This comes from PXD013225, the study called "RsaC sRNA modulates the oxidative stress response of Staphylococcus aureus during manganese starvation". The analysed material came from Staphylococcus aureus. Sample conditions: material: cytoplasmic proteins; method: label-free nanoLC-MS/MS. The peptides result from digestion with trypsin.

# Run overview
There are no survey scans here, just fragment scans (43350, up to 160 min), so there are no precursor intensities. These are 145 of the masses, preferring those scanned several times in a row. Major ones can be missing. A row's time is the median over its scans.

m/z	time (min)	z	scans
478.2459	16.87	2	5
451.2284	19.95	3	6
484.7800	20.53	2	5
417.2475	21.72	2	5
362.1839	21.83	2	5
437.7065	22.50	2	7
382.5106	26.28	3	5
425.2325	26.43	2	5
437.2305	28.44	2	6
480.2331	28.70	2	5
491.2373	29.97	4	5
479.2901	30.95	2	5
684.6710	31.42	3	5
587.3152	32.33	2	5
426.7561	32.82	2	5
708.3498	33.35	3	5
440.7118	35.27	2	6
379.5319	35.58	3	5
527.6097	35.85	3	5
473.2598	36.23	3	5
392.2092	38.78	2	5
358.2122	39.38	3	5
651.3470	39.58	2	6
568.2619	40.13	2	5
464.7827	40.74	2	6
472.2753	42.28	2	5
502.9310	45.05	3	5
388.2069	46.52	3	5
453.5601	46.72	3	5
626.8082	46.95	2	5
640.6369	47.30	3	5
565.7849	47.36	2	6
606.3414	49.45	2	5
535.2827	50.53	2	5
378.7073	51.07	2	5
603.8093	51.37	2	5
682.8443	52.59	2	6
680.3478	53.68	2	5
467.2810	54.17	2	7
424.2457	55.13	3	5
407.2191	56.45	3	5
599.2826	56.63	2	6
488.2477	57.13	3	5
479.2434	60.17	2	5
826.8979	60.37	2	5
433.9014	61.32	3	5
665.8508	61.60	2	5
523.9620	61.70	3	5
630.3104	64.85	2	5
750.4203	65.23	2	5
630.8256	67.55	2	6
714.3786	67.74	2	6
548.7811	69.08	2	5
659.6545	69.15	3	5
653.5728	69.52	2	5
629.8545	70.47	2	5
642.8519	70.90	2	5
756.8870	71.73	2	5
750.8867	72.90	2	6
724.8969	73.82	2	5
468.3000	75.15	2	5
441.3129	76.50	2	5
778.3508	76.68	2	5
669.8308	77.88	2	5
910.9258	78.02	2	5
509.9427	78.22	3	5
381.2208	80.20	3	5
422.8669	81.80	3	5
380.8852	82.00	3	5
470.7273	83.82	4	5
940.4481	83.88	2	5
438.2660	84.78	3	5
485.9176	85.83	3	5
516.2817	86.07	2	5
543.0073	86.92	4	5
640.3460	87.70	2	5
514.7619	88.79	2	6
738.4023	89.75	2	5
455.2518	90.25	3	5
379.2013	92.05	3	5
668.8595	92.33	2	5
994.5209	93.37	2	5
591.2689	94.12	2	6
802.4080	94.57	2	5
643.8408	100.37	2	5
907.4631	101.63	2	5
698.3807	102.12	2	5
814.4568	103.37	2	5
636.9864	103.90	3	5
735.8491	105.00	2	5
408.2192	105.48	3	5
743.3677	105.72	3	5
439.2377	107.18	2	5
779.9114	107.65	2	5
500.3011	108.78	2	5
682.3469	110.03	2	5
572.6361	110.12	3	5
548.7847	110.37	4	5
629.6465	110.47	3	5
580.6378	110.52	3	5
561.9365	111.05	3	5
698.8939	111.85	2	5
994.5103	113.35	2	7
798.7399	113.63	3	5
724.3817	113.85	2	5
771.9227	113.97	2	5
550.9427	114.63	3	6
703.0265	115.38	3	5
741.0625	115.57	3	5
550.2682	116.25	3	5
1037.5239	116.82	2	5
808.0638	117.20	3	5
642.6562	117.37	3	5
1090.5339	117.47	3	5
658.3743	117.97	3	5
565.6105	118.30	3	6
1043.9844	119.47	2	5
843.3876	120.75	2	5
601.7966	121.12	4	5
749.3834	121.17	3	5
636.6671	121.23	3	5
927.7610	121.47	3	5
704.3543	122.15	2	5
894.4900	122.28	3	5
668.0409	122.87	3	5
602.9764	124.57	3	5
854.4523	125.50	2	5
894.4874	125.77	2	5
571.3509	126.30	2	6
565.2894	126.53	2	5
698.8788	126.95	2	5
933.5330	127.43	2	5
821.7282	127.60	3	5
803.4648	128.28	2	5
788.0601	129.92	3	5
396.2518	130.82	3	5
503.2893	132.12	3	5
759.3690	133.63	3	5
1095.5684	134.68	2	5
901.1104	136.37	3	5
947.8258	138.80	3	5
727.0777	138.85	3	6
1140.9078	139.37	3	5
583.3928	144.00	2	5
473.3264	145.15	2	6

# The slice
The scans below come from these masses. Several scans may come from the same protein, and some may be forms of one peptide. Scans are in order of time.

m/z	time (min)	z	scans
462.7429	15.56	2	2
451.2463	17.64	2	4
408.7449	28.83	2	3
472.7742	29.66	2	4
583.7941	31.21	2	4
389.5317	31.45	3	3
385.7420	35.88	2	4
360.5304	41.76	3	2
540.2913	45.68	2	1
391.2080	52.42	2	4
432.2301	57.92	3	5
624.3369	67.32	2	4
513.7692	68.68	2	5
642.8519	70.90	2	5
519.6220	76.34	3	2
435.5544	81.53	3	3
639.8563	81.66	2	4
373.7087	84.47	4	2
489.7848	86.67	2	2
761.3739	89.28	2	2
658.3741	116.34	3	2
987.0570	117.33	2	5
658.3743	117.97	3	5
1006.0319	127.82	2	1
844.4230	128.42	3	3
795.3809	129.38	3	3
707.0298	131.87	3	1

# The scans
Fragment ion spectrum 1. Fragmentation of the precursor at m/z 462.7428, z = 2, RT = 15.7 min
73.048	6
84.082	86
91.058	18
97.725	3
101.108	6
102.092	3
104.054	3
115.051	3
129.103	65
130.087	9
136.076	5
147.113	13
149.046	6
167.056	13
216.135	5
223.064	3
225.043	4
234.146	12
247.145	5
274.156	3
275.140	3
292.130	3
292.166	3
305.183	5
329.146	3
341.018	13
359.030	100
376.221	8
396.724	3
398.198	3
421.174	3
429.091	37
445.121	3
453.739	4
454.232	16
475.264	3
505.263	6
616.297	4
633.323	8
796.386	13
Assignment: KYQEAASK - 99%
Fragment annotation:
K-NH3 immonium	84.082
a1	101.108
y1-H2O	129.103
y1-NH3	130.087
Y immonium	136.076
y1	147.113
y2-H2O	216.135
y2	234.146
b2-H2O	274.156
b4^2	275.140
b2	292.166
y3	305.183
QEA internal	329.146
y4	376.221
YQE internal	421.174
parent-H2O^2	453.739
parent-NH3^2	454.232
y5	505.263
y6-NH3	616.297
y6	633.323
y7	796.386

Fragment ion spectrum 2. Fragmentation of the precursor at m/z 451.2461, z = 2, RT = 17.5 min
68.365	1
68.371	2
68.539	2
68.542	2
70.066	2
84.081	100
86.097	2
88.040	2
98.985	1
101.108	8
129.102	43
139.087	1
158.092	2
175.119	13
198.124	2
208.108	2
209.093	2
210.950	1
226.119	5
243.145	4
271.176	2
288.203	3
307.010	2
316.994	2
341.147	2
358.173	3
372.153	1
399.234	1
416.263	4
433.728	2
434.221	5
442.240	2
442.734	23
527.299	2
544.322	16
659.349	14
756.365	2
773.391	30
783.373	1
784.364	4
Assignment: KNDQQIR - 99%
Fragment annotation:
K-NH3 immonium	84.081
L/I immonium	86.097
D immonium	88.040
a1	101.108
y1-NH3	158.092
y1	175.119
b2-NH3	226.119
b2	243.145
y2-NH3	271.176
y2	288.203
b3-NH3	341.147
b3	358.173
DQQ internal	372.153
y3-NH3	399.234
y3	416.263
parent-H2O^2	442.240
parent-NH3^2	442.734
y4-NH3	527.299
y4	544.322
y5	659.349
y6-NH3	756.365
y6	773.391

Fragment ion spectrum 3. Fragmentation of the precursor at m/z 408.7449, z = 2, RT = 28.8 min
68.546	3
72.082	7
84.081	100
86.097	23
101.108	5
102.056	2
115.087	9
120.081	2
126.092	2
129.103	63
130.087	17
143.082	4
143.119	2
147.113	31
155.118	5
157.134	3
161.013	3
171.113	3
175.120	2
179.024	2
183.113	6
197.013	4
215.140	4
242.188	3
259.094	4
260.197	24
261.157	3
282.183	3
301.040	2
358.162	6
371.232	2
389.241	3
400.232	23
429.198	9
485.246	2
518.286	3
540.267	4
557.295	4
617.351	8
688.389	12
Assignment: KAVEEIK - 99%
Fragment annotation:
V immonium	72.082
K-NH3 immonium	84.081
L/I immonium	86.097
a1	101.108
E immonium	102.056
y1-H2O	129.103
y1-NH3	130.087
AV-CO internal	143.119
y1	147.113
AV internal	171.113
b2-NH3	183.113
y2-H2O	242.188
EE internal	259.094
y2	260.197
b3-NH3	282.183
VEE internal	358.162
y3-H2O	371.232
y3	389.241
parent-NH3^2	400.232
AVEE internal	429.198
y4	518.286
b5-NH3	540.267
b5	557.295
y5	617.351
y6	688.389

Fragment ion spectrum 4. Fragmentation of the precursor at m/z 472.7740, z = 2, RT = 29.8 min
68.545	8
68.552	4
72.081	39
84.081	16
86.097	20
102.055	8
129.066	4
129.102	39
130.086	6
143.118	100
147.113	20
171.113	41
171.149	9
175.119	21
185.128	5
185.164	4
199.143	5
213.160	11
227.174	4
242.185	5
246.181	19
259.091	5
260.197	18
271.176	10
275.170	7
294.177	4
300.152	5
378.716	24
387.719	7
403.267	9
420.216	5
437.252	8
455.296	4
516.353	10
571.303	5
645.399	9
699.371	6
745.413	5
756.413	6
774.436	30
Assignment: AVEEIKAGK - 99%
Fragment annotation:
V immonium	72.081
K-NH3 immonium	84.081
L/I immonium	86.097
E immonium	102.055
AG internal	129.066
y1-H2O	129.102
y1-NH3	130.086
a2	143.118
y1	147.113
b2	171.113
IK internal	242.185
EE internal	259.091
y3	275.170
b3	300.152
y7-H2O^2	378.716
y7^2	387.719
y4	403.267
y8^2	437.252
y5	516.353
y6	645.399
y7-H2O	756.413
y7	774.436

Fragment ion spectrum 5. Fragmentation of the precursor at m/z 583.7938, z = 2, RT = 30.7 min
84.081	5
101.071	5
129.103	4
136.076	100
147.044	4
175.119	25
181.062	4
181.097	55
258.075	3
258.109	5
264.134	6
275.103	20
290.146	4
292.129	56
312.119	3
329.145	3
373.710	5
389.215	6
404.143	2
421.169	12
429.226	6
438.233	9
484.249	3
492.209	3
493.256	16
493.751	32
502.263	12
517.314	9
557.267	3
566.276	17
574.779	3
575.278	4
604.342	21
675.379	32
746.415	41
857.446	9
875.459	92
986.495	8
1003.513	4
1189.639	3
Assignment: YQEAASKVDR - 99%
Fragment annotation:
K-NH3 immonium	84.081
Q immonium	101.071
Y immonium	136.076
y1	175.119
QE internal	258.109
a2	264.134
b2-NH3	275.103
y2	290.146
b2	292.129
QEA internal	329.145
y7^2	373.710
y3	389.215
b3-NH3	404.143
b3	421.169
y8-H2O^2	429.226
y8^2	438.233
b4	492.209
y9-H2O^2	493.256
y9-NH3^2	493.751
y9^2	502.263
y4	517.314
parent-NH3^2	575.278
y5	604.342
y6	675.379
y7	746.415
y8-H2O	857.446
y8	875.459
y9-NH3	986.495
y9	1003.513

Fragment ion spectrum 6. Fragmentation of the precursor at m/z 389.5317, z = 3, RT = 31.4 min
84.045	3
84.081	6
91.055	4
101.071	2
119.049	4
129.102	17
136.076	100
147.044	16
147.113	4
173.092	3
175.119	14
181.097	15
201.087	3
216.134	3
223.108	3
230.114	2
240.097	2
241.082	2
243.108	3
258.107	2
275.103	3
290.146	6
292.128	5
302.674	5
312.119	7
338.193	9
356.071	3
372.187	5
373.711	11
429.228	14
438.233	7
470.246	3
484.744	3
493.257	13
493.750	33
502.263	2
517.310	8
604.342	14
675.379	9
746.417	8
The same neutral mass as scan 5, at another charge. Shared peaks include scan 5's y2, y4, y5, y6, y7, y7^2, y8^2 and y9^2.
Assignment: YQEAASKVDR - 99%
Fragment annotation:
E-H2O immonium	84.045
K-NH3 immonium	84.081
Q immonium	101.071
Y immonium	136.076
EA-CO internal	173.092
y1	175.119
EA internal	201.087
SK internal	216.134
AAS internal	230.114
QE-H2O internal	240.097
QE internal	258.107
b2-NH3	275.103
y2	290.146
b2	292.128
y5^2	302.674
y6^2	338.193
y3-NH3	372.187
y7^2	373.711
y8-H2O^2	429.228
y8^2	438.233
y9-H2O^2	493.257
y9-NH3^2	493.750
y9^2	502.263
y4	517.310
y5	604.342
y6	675.379
y7	746.417

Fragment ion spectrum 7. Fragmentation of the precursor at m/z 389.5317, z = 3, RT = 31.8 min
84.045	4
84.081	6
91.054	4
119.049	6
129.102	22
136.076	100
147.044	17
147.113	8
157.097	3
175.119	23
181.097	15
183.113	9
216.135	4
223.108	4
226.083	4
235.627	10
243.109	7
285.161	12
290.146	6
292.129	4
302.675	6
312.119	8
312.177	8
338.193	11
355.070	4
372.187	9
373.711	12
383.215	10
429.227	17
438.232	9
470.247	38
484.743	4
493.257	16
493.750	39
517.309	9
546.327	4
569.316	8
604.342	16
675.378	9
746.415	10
Same precursor as scan 6 and at about the same time. Shared peaks include scan 6's y4, y5, y5^2, y6, y6^2, y7, y7^2 and y8^2.
Assignment: YQEAASKVDR - 99%
Fragment annotation:
E-H2O immonium	84.045
K-NH3 immonium	84.081
Y immonium	136.076
y1	175.119
SK internal	216.135
y2	290.146
b2	292.129
y5^2	302.675
y6^2	338.193
y3-NH3	372.187
y7^2	373.711
y8-H2O^2	429.227
y8^2	438.232
y9-H2O^2	493.257
y9-NH3^2	493.750
y4	517.309
y5	604.342
y6	675.378
y7	746.415

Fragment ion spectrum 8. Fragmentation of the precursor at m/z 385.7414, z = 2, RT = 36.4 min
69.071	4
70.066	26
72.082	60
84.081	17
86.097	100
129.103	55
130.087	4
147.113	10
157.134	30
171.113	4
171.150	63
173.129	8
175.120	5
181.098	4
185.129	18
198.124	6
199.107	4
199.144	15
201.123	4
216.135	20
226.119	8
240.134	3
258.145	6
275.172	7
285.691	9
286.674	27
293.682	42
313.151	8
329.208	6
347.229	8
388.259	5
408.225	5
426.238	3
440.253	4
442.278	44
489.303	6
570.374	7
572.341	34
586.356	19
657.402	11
Assignment: IAPTIQK - 99%
Fragment annotation:
P immonium	70.066
K-NH3 immonium	84.081
L/I immonium	86.097
y1-H2O	129.103
y1-NH3	130.087
y1	147.113
a2	157.134
b2	185.129
y2-NH3	258.145
y2	275.172
y5^2	293.682
y3	388.259
PTIQ internal	440.253
y4	489.303
y5	586.356

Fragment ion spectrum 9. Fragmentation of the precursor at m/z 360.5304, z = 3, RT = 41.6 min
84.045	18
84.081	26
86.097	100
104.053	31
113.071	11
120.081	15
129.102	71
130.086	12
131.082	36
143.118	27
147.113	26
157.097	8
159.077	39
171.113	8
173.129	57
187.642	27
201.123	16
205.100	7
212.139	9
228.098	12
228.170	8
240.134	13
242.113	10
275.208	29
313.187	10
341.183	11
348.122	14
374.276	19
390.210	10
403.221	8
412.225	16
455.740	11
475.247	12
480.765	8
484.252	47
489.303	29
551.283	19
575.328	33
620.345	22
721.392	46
Assignment: TGTVTMDVKK - 99%
Fragment annotation:
K-NH3 immonium	84.081
M immonium	104.053
y1-H2O	129.102
y1-NH3	130.086
a2	131.082
y1	147.113
b2	159.077
y3^2	187.642
b3-H2O	242.113
y2	275.208
b4-H2O	341.183
TMD internal	348.122
y3	374.276
y9-H2O^2	480.765
y4	489.303
y5	620.345
y6	721.392

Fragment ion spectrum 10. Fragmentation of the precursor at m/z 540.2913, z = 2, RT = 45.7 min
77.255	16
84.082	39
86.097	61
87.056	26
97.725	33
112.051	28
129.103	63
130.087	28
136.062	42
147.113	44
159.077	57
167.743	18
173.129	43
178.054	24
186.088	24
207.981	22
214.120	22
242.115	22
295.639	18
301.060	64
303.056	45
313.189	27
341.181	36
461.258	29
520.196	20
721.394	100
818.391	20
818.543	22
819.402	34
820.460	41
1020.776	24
The same neutral mass as scan 9, at another charge, but 4 min later. Shared peaks include scan 9's b2, y1 and y6.
Assignment: TGTVTMDVKK - 90%
Fragment annotation:
K-NH3 immonium	84.082
y1-H2O	129.103
y1-NH3	130.087
y1	147.113
b2	159.077
b3-H2O	242.115
b4-H2O	341.181
y8^2	461.258
y6	721.394
y7	820.460

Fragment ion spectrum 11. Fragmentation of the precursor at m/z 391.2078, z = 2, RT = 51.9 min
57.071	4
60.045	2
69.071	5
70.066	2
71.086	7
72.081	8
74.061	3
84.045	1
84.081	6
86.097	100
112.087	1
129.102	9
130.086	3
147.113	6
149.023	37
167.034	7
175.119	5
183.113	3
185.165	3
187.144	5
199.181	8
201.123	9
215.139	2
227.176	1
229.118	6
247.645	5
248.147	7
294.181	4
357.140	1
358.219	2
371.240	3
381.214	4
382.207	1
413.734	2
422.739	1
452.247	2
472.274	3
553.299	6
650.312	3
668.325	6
Assignment: IDTASFK - 99%
Fragment annotation:
S immonium	60.045
T immonium	74.061
K-NH3 immonium	84.081
L/I immonium	86.097
y1-H2O	129.102
y1-NH3	130.086
y1	147.113
a2	201.123
b2	229.118
y2	294.181
y3	381.214
parent-H2O^2	382.207
y4	452.247
y5	553.299
y6-H2O	650.312
y6	668.325

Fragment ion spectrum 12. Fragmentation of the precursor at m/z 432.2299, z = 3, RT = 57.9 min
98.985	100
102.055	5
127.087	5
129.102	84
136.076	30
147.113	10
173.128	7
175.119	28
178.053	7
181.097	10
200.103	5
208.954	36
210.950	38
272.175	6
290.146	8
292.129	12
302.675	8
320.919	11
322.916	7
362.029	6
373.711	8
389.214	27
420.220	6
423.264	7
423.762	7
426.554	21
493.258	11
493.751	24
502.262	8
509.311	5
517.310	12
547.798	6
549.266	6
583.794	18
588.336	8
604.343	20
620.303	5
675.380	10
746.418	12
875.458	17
Compared with scan 6, the neutral mass is about 128.09 Da heavier. Recurring here: that scan's y2, y4, y5, y5^2, y6, y7, y7^2 and y9^2. Moved by the same mass: scan 6's b2 to 420.220 (b3 here).
Assignment: KYQEAASKVDR - 99%
Fragment annotation:
E immonium	102.055
Y immonium	136.076
y1	175.119
y2	290.146
YQ internal	292.129
y5^2	302.675
y7^2	373.711
y3	389.214
b3	420.220
parent-NH3^3	426.554
y9-H2O^2	493.258
y9-NH3^2	493.751
y9^2	502.262
y4	517.310
b4	549.266
y10^2	583.794
y5	604.343
b5	620.303
y6	675.380
y7	746.418
y8	875.458

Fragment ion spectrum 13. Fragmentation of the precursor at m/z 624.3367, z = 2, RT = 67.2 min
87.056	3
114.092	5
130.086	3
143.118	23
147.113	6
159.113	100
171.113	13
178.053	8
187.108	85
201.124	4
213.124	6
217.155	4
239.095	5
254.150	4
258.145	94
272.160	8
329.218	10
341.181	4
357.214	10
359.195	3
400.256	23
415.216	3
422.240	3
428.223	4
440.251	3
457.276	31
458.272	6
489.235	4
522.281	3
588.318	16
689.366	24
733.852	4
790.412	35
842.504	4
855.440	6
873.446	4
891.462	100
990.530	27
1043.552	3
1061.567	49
Assignment: SVAVTTTMGPGVK - 99%
Fragment annotation:
y1-NH3	130.086
VA-CO internal	143.118
y1	147.113
a2	159.113
VA internal	171.113
b2	187.108
VT internal	201.124
PGV internal	254.150
b3	258.145
AVT internal	272.160
a4	329.218
b4	357.214
y4	400.256
b5-H2O	440.251
y5	457.276
y11-H2O^2	522.281
y6	588.318
y7	689.366
y8	790.412
y9-H2O	873.446
y9	891.462
y10	990.530
y11-H2O	1043.552
y11	1061.567

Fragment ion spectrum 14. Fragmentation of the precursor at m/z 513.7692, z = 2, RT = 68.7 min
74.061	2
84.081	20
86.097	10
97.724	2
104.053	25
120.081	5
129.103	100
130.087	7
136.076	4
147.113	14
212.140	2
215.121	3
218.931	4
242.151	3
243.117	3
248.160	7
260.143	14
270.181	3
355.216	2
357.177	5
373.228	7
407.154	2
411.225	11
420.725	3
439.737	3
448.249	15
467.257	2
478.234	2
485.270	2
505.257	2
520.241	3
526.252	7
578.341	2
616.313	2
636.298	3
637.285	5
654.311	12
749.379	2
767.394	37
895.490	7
Assignment: MKIQDYTK - 99%
Fragment annotation:
T immonium	74.061
K-NH3 immonium	84.081
L/I immonium	86.097
M immonium	104.053
y1-H2O	129.103
y1-NH3	130.087
Y immonium	136.076
y1	147.113
IQ internal	242.151
b2-NH3	243.117
y2	248.160
b2	260.143
b3-H2O	355.216
IQD internal	357.177
b3	373.228
QDY internal	407.154
y3	411.225
y7-NH3^2	439.737
y7^2	448.249
KIQD internal	485.270
parent-NH3^2	505.257
IQDY internal	520.241
y4	526.252
b5	616.313
y5-H2O	636.298
y5-NH3	637.285
y5	654.311
y6-H2O	749.379
y6	767.394
y7	895.490

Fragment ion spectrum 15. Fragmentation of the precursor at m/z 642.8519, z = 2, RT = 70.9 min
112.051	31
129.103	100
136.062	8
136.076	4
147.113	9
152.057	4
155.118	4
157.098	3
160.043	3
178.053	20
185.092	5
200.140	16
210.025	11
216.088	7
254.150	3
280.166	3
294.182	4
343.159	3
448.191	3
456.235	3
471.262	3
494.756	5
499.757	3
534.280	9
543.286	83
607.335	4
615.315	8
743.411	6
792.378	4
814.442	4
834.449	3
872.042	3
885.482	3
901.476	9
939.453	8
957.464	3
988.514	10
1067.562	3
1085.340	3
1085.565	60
Assignment: AKPSSAKGTYFK - 99%
Fragment annotation:
y1-H2O	129.103
Y immonium	136.076
y1	147.113
PS-CO internal	157.098
PS internal	185.092
b2	200.140
b3-NH3	280.166
y2	294.182
PSSA internal	343.159
b5	471.262
y9^2	494.756
y10-H2O^2	534.280
y10^2	543.286
y11^2	607.335
y5	615.315
y6	743.411
y7	814.442
y8	901.476
y9	988.514
y10-H2O	1067.562
y10	1085.565

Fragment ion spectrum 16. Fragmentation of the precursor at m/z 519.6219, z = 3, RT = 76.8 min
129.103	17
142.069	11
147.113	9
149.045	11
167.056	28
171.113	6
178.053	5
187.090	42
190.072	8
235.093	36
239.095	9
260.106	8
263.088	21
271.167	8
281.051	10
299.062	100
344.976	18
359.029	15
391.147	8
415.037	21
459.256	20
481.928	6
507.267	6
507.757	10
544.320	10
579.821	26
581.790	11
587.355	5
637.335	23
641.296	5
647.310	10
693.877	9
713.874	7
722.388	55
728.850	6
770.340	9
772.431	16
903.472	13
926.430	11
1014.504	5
Assignment: LGIDTRKNDQQIR - 90%
Fragment annotation:
b2	171.113
y12^3	481.928
y4	544.320
y9^2	579.821
y10^2	637.335
y11^2	693.877
y12-NH3^2	713.874
y12^2	722.388
Likely also present: MMMMQMGQKPSQK/3 at m/z 519.24, with y1 147.113, b2 263.088, y4 459.256, y5 587.355, y7 772.431, y8 903.472

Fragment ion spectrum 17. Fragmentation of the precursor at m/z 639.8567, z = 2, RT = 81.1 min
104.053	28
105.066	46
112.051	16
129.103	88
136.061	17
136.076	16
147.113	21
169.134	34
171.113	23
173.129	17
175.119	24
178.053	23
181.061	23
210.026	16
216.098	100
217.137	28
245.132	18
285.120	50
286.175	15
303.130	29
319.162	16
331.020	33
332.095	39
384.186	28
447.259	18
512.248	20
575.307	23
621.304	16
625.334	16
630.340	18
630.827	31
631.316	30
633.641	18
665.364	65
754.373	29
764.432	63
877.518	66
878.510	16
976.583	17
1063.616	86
Assignment: SQSVLVFAKGDK - 99%
Fragment annotation:
y1-H2O	129.103
y1	147.113
b2	216.098
b3-H2O	285.120
b3	303.130
y3	319.162
b4-H2O	384.186
y4	447.259
y6	665.364
y7	764.432
y8	877.518
y9	976.583
y10	1063.616

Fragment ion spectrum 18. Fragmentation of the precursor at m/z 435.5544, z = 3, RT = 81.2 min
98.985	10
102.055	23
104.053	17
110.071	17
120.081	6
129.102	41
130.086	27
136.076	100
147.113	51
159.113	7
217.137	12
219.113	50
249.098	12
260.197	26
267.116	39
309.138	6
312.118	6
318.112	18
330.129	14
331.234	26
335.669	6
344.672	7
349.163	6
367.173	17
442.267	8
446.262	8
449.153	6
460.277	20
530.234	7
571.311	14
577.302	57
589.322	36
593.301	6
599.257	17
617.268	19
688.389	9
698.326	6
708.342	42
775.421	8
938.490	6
Assignment: TQHYSVEEAIK - 99%
Fragment annotation:
E immonium	102.055
H immonium	110.071
y1-H2O	129.102
y1-NH3	130.086
Y immonium	136.076
y1	147.113
y2	260.197
b5^2	309.138
EEA-H2O internal	312.118
EEA internal	330.129
y3	331.234
b3-H2O	349.163
b3	367.173
y4-H2O	442.267
y4	460.277
b4	530.234
y5-H2O	571.311
y5	589.322
y10-H2O^2	593.301
b5-H2O	599.257
b5	617.268
y6	688.389
b6-H2O	698.326
y7	775.421
y8	938.490

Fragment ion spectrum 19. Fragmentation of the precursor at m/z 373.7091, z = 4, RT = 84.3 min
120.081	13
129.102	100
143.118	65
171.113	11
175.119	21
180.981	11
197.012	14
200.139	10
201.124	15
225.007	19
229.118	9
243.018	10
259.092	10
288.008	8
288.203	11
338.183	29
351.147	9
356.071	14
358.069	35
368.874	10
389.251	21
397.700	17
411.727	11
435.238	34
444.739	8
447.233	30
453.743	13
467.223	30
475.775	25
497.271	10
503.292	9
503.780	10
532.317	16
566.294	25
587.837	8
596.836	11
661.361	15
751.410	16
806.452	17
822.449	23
Against scan 4, the neutral mass is about 547.27 Da heavier. Shared peaks include scan 4's b2. Moved by the same mass, divided by the ion's charge: that scan's y3 to 822.449 (y7 here), y7^2 to 661.361 (y11^2 here).
Assignment: AVEEIKAGKVEYR - 99%
Fragment annotation:
a2	143.118
b2	171.113
y1	175.119
y2	338.183
y7^2	411.727
y3	467.223
y8^2	475.775
y9^2	532.317
y4	566.294
y10-H2O^2	587.837
y10^2	596.836
y11^2	661.361
y6	751.410
y7	822.449

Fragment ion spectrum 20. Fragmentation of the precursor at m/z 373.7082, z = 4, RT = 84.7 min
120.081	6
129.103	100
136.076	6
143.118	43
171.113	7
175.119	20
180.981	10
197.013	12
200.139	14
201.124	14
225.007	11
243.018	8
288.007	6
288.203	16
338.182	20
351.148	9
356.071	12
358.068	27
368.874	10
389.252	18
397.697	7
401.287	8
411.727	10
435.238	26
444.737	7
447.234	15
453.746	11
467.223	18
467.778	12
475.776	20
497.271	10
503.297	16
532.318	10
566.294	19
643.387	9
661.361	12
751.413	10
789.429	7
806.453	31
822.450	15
The same precursor as scan 19 and at about the same time. Shared peaks include that scan's y3, y4, y6, y7, y7^2, y8^2, y9^2 and y11^2.
Assignment: AVEEIKAGKVEYR - 99%
Fragment annotation:
Y immonium	136.076
a2	143.118
b2	171.113
y1	175.119
y2	338.182
y7^2	411.727
y3	467.223
y8^2	475.776
y9^2	532.318
y4	566.294
y11^2	661.361
y6	751.413
y7	822.450

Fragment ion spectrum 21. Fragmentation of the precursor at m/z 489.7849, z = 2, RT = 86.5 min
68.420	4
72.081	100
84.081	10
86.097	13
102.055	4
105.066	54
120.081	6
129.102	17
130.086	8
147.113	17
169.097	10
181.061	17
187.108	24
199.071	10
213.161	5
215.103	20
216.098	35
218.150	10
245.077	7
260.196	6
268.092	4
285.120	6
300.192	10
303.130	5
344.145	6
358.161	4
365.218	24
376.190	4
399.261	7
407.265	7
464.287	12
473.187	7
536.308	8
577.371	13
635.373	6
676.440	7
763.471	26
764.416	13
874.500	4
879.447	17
Relative to scan 17, the neutral mass is about 300.14 Da lighter. Recurring here: that scan's b2, b3 and y1. Moved by the same mass: scan 17's y6 to 365.218 (y3 here), y7 to 464.287 (y4 here), y8 to 577.371 (y5 here), y9 to 676.440 (y6 here), y10 to 763.471 (y7 here).
Assignment: SQSVLVFAK - 99%
Fragment annotation:
V immonium	72.081
K-NH3 immonium	84.081
L/I immonium	86.097
F immonium	120.081
y1-H2O	129.102
y1-NH3	130.086
y1	147.113
SV-H2O internal	169.097
SV internal	187.108
b2-NH3	199.071
VL internal	213.161
b2	216.098
y2	218.150
b3-H2O	285.120
SVL internal	300.192
b3	303.130
y3	365.218
SVLV internal	399.261
y4	464.287
y5	577.371
y6	676.440
y7	763.471
y8-NH3	874.500

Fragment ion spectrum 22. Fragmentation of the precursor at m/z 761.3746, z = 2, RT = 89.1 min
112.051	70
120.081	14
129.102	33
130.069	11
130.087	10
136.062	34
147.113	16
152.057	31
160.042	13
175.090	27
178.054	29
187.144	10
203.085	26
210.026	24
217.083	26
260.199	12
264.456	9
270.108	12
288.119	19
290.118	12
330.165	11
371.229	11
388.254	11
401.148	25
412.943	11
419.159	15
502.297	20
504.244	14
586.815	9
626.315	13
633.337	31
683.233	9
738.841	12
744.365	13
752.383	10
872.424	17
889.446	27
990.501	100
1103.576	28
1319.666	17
Assignment: MASEITQQMNQIK - 99%
Fragment annotation:
y1-H2O	129.102
y1-NH3	130.087
y1	147.113
a2	175.090
b2	203.085
SE internal	217.083
y2	260.199
ASE-H2O internal	270.108
ASE internal	288.119
b3	290.118
SEI internal	330.165
y3-NH3	371.229
y3	388.254
b4-H2O	401.148
b4	419.159
y4	502.297
y5	633.337
y6-NH3	744.365
parent-H2O^2	752.383
y7-NH3	872.424
y7	889.446
y8	990.501
y9	1103.576
y11	1319.666

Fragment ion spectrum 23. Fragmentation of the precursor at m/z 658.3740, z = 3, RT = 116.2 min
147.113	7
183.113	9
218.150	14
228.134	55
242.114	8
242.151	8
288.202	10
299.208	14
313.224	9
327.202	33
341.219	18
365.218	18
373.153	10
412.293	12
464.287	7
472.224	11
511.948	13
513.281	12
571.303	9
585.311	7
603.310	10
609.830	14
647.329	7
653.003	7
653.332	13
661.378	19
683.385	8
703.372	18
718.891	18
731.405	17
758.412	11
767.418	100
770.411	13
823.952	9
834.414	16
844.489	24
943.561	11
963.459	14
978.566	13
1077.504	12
Relative to scan 21, the neutral mass is about 994.54 Da heavier. Recurring here: scan 21's y1, y2, y3 and y4.
Assignment: GAVVLPN[Deamidated]GTGKSQSVLVFAK - 98%
Fragment annotation:
y1	147.113
y3^2	183.113
y2	218.150
b3	228.134
a4	299.208
b4	327.202
y3	365.218
y4	464.287
y13^2	661.378
y14^2	718.891
y15-H2O^2	758.412
y15^2	767.418
y9	978.566

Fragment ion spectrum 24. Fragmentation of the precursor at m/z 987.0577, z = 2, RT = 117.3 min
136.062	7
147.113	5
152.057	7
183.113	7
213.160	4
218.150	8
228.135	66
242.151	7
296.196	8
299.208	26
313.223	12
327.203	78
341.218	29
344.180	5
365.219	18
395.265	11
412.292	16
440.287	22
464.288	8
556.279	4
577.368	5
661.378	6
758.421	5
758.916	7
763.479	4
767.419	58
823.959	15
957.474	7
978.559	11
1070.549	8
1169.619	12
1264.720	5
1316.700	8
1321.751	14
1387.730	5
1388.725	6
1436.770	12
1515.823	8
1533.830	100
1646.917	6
Same neutral mass as scan 23, at another charge. Recurring here: scan 23's b4, y1, y2, y3, y4, y9, y13^2 and y15^2.
Assignment: GAVVLPN[Deamidated]GTGKSQSVLVFAK - 99%
Fragment annotation:
y1	147.113
VL internal	213.160
y2	218.150
b3	228.135
a4	299.208
b4	327.203
y3	365.219
a5	412.292
b5	440.287
y4	464.288
y5	577.368
y13^2	661.378
y15-H2O^2	758.421
y15-H2O^2+i	758.916
y7	763.479
y15^2	767.419
y16^2	823.959
y9	978.559
y12	1264.720
y13	1321.751
y14	1436.770
y15-H2O	1515.823
y15	1533.830
y16	1646.917

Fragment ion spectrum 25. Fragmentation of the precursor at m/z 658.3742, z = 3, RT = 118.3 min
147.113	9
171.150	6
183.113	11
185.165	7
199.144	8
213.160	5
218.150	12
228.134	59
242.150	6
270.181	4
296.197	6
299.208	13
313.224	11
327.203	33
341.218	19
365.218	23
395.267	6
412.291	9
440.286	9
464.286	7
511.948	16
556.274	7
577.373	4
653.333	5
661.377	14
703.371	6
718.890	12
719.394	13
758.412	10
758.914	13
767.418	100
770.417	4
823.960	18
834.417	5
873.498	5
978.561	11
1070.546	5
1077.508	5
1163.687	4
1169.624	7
The same neutral mass as scan 24, in a different charge state. Recurring here: scan 24's y2, y3, y4, y5, y9, y13^2, y15^2 and y16^2.
Assignment: GAVVLPN[Deamidated]GTGKSQSVLVFAK - 98%
Fragment annotation:
y1	147.113
VV-CO internal	171.150
y3^2	183.113
VL-CO internal	185.165
VV internal	199.144
VL internal	213.160
y2	218.150
b3	228.134
AVV internal	270.181
a4	299.208
b4	327.203
y3	365.218
a5	412.291
b5	440.286
y4	464.286
PN[Deamidated]GTGK internal	556.274
y5	577.373
y13^2	661.377
y14^2	718.890
y14^2+i	719.394
y15-H2O^2	758.412
y15-H2O^2+i	758.914
y15^2	767.418
y16^2	823.960
y17^2	873.498
y9	978.561
y11	1163.687

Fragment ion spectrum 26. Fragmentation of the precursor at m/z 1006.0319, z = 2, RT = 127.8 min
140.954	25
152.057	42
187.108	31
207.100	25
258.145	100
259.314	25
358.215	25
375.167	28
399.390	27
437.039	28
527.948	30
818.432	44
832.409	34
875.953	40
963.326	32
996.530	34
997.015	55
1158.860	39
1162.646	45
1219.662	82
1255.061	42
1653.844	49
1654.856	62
Assignment: SVAVTTTMGPGVKIDTASFK selected as M+1 - 90%
Fragment annotation:
b2	187.108
b3	258.145
y16-H2O^2	818.432
parent-H2O^2	996.530
parent-NH3^2	997.015
y11	1162.646
y12	1219.662
y16	1653.844
y16+i	1654.856

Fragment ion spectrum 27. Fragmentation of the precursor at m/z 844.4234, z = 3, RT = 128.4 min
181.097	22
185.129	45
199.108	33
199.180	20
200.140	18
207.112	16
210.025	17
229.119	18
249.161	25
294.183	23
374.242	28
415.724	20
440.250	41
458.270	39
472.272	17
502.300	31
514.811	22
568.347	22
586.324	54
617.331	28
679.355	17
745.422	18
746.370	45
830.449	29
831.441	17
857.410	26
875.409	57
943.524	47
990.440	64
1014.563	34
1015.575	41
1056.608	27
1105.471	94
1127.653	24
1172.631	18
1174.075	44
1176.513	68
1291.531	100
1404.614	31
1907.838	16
Assignment: IAPTIQKFDILDADDEEDQNLK - 99%
Fragment annotation:
PT-H2O internal	181.097
b2	185.129
PT internal	199.108
DI internal	229.119
y3	374.242
PTIQ internal	440.250
y4	502.300
PTIQK internal	568.347
y5	617.331
y6	746.370
y7-H2O	857.410
y7	875.409
y8	990.440
b9	1014.563
b9+i	1015.575
y9	1105.471
b10	1127.653
y20^2	1174.075
y10	1176.513
y11	1291.531
y12	1404.614

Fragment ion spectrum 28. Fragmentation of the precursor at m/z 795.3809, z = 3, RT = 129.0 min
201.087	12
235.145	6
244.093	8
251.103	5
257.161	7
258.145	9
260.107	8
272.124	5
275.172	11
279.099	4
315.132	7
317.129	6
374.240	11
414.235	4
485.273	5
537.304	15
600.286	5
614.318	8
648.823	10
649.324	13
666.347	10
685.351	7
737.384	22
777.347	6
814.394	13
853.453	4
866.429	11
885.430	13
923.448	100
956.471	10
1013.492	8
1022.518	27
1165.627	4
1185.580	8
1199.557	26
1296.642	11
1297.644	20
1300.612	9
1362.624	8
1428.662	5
Assignment: GDKIAEAEAAGADYVGEAEYVQK - 99%
Fragment annotation:
AE internal	201.087
GAD internal	244.093
DY-CO internal	251.103
y2-H2O	257.161
y2-NH3	258.145
AEA internal	272.124
y2	275.172
DY internal	279.099
AGAD internal	315.132
y3	374.240
b4	414.235
b5	485.273
y4	537.304
b13^2	600.286
b6	614.318
y5-NH3	649.324
y5	666.347
b7	685.351
y6	737.384
b8	814.394
y7	866.429
b9	885.430
y8	923.448
b10	956.471
b11	1013.492
y9	1022.518
y10	1185.580
b13	1199.557
y11	1300.612
b14	1362.624
y13	1428.662

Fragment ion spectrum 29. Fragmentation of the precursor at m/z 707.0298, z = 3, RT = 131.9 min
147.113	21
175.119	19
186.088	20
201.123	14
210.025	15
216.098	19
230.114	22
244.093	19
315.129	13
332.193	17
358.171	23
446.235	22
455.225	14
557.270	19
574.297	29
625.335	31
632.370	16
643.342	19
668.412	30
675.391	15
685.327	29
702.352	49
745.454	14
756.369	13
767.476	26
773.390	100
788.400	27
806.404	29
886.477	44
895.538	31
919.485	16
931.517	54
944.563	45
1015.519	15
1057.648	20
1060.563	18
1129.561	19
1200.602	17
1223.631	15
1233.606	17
Assignment: TGGSGLGLYIANELAQQNNAK - 99%
Fragment annotation:
y1	147.113
AN internal	186.088
y2-NH3	201.123
b3	216.098
NE internal	244.093
ANE internal	315.129
y3	332.193
y4	446.235
b6-H2O	455.225
y5-NH3	557.270
y5	574.297
b8-H2O	625.335
b8	643.342
y6-NH3	685.327
y6	702.352
y7-NH3	756.369
y7	773.390
b9-H2O	788.400
b9	806.404
y8	886.477
b10	919.485
y9	1015.519
y10	1129.561
y11	1200.602
b13	1233.606
Likely also present: IIRDGIVQYEGELDTLKR/3 at m/z 706.73, with y1 175.119, y5 632.370, b6 668.412, y6 745.454, b7 767.476, b8 895.538, y8 931.517, y9 1060.563, y10 1223.631

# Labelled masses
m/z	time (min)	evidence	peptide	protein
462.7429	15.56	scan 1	KYQEAASK	rplA
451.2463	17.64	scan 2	KNDQQIR	rplA
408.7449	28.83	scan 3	KAVEEIK	rplA
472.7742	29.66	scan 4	AVEEIKAGK	rplA
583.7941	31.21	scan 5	YQEAASKVDR	rplA
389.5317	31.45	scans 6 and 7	YQEAASKVDR	rplA
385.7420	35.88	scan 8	IAPTIQK	rpoE
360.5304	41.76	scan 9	TGTVTMDVKK	rplA
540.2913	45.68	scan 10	TGTVTMDVKK	rplA
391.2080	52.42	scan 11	IDTASFK	rplA
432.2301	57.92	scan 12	KYQEAASKVDR	rplA
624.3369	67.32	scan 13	SVAVTTTMGPGVK	rplA
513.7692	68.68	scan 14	MKIQDYTK	rpoE
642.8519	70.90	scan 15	AKPSSAKGTYFK	rplA
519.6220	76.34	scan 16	LGIDTRKNDQQIR	rplA
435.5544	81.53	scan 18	TQHYSVEEAIK	rplA
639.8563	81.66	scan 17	SQSVLVFAKGDK	rplA
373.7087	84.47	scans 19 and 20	AVEEIKAGKVEYR	rplA
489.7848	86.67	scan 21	SQSVLVFAK	rplA
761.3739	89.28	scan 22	MASEITQQMNQIK	saeS
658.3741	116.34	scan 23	GAVVLPN[Deamidated]GTGKSQSVLVFAK	rplA
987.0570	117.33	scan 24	GAVVLPN[Deamidated]GTGKSQSVLVFAK	rplA
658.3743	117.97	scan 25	GAVVLPN[Deamidated]GTGKSQSVLVFAK	rplA
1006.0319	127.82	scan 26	SVAVTTTMGPGVKIDTASFK selected as M+1	rplA
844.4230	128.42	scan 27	IAPTIQKFDILDADDEEDQNLK	rpoE
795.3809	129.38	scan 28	GDKIAEAEAAGADYVGEAEYVQK	rplA
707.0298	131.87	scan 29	TGGSGLGLYIANELAQQNNAK	saeS

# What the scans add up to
- Scans 1, 2, 3, 4, 5, 6, 7, 9, 10, 11, 12, 13, 15, 16, 17, 18, 19, 20, 21, 23, 24, 25, 26 and 28: 18 peptides of Large ribosomal subunit protein uL1 (rplA, P66091). These scans cover residues 7-28, 48-103, 142-164 and 199-230 of its 230 residues.
- Scans 8, 14 and 27: 3 peptides of Probable DNA-directed RNA polymerase subunit delta (rpoE, P66714). These scans cover residues 1-8 and 91-112 of its 176 residues.
- Scans 22 and 29: 2 peptides of Histidine protein kinase SaeS (saeS, Q99VR8). These scans cover residues 105-117 and 307-327 of its 351 residues.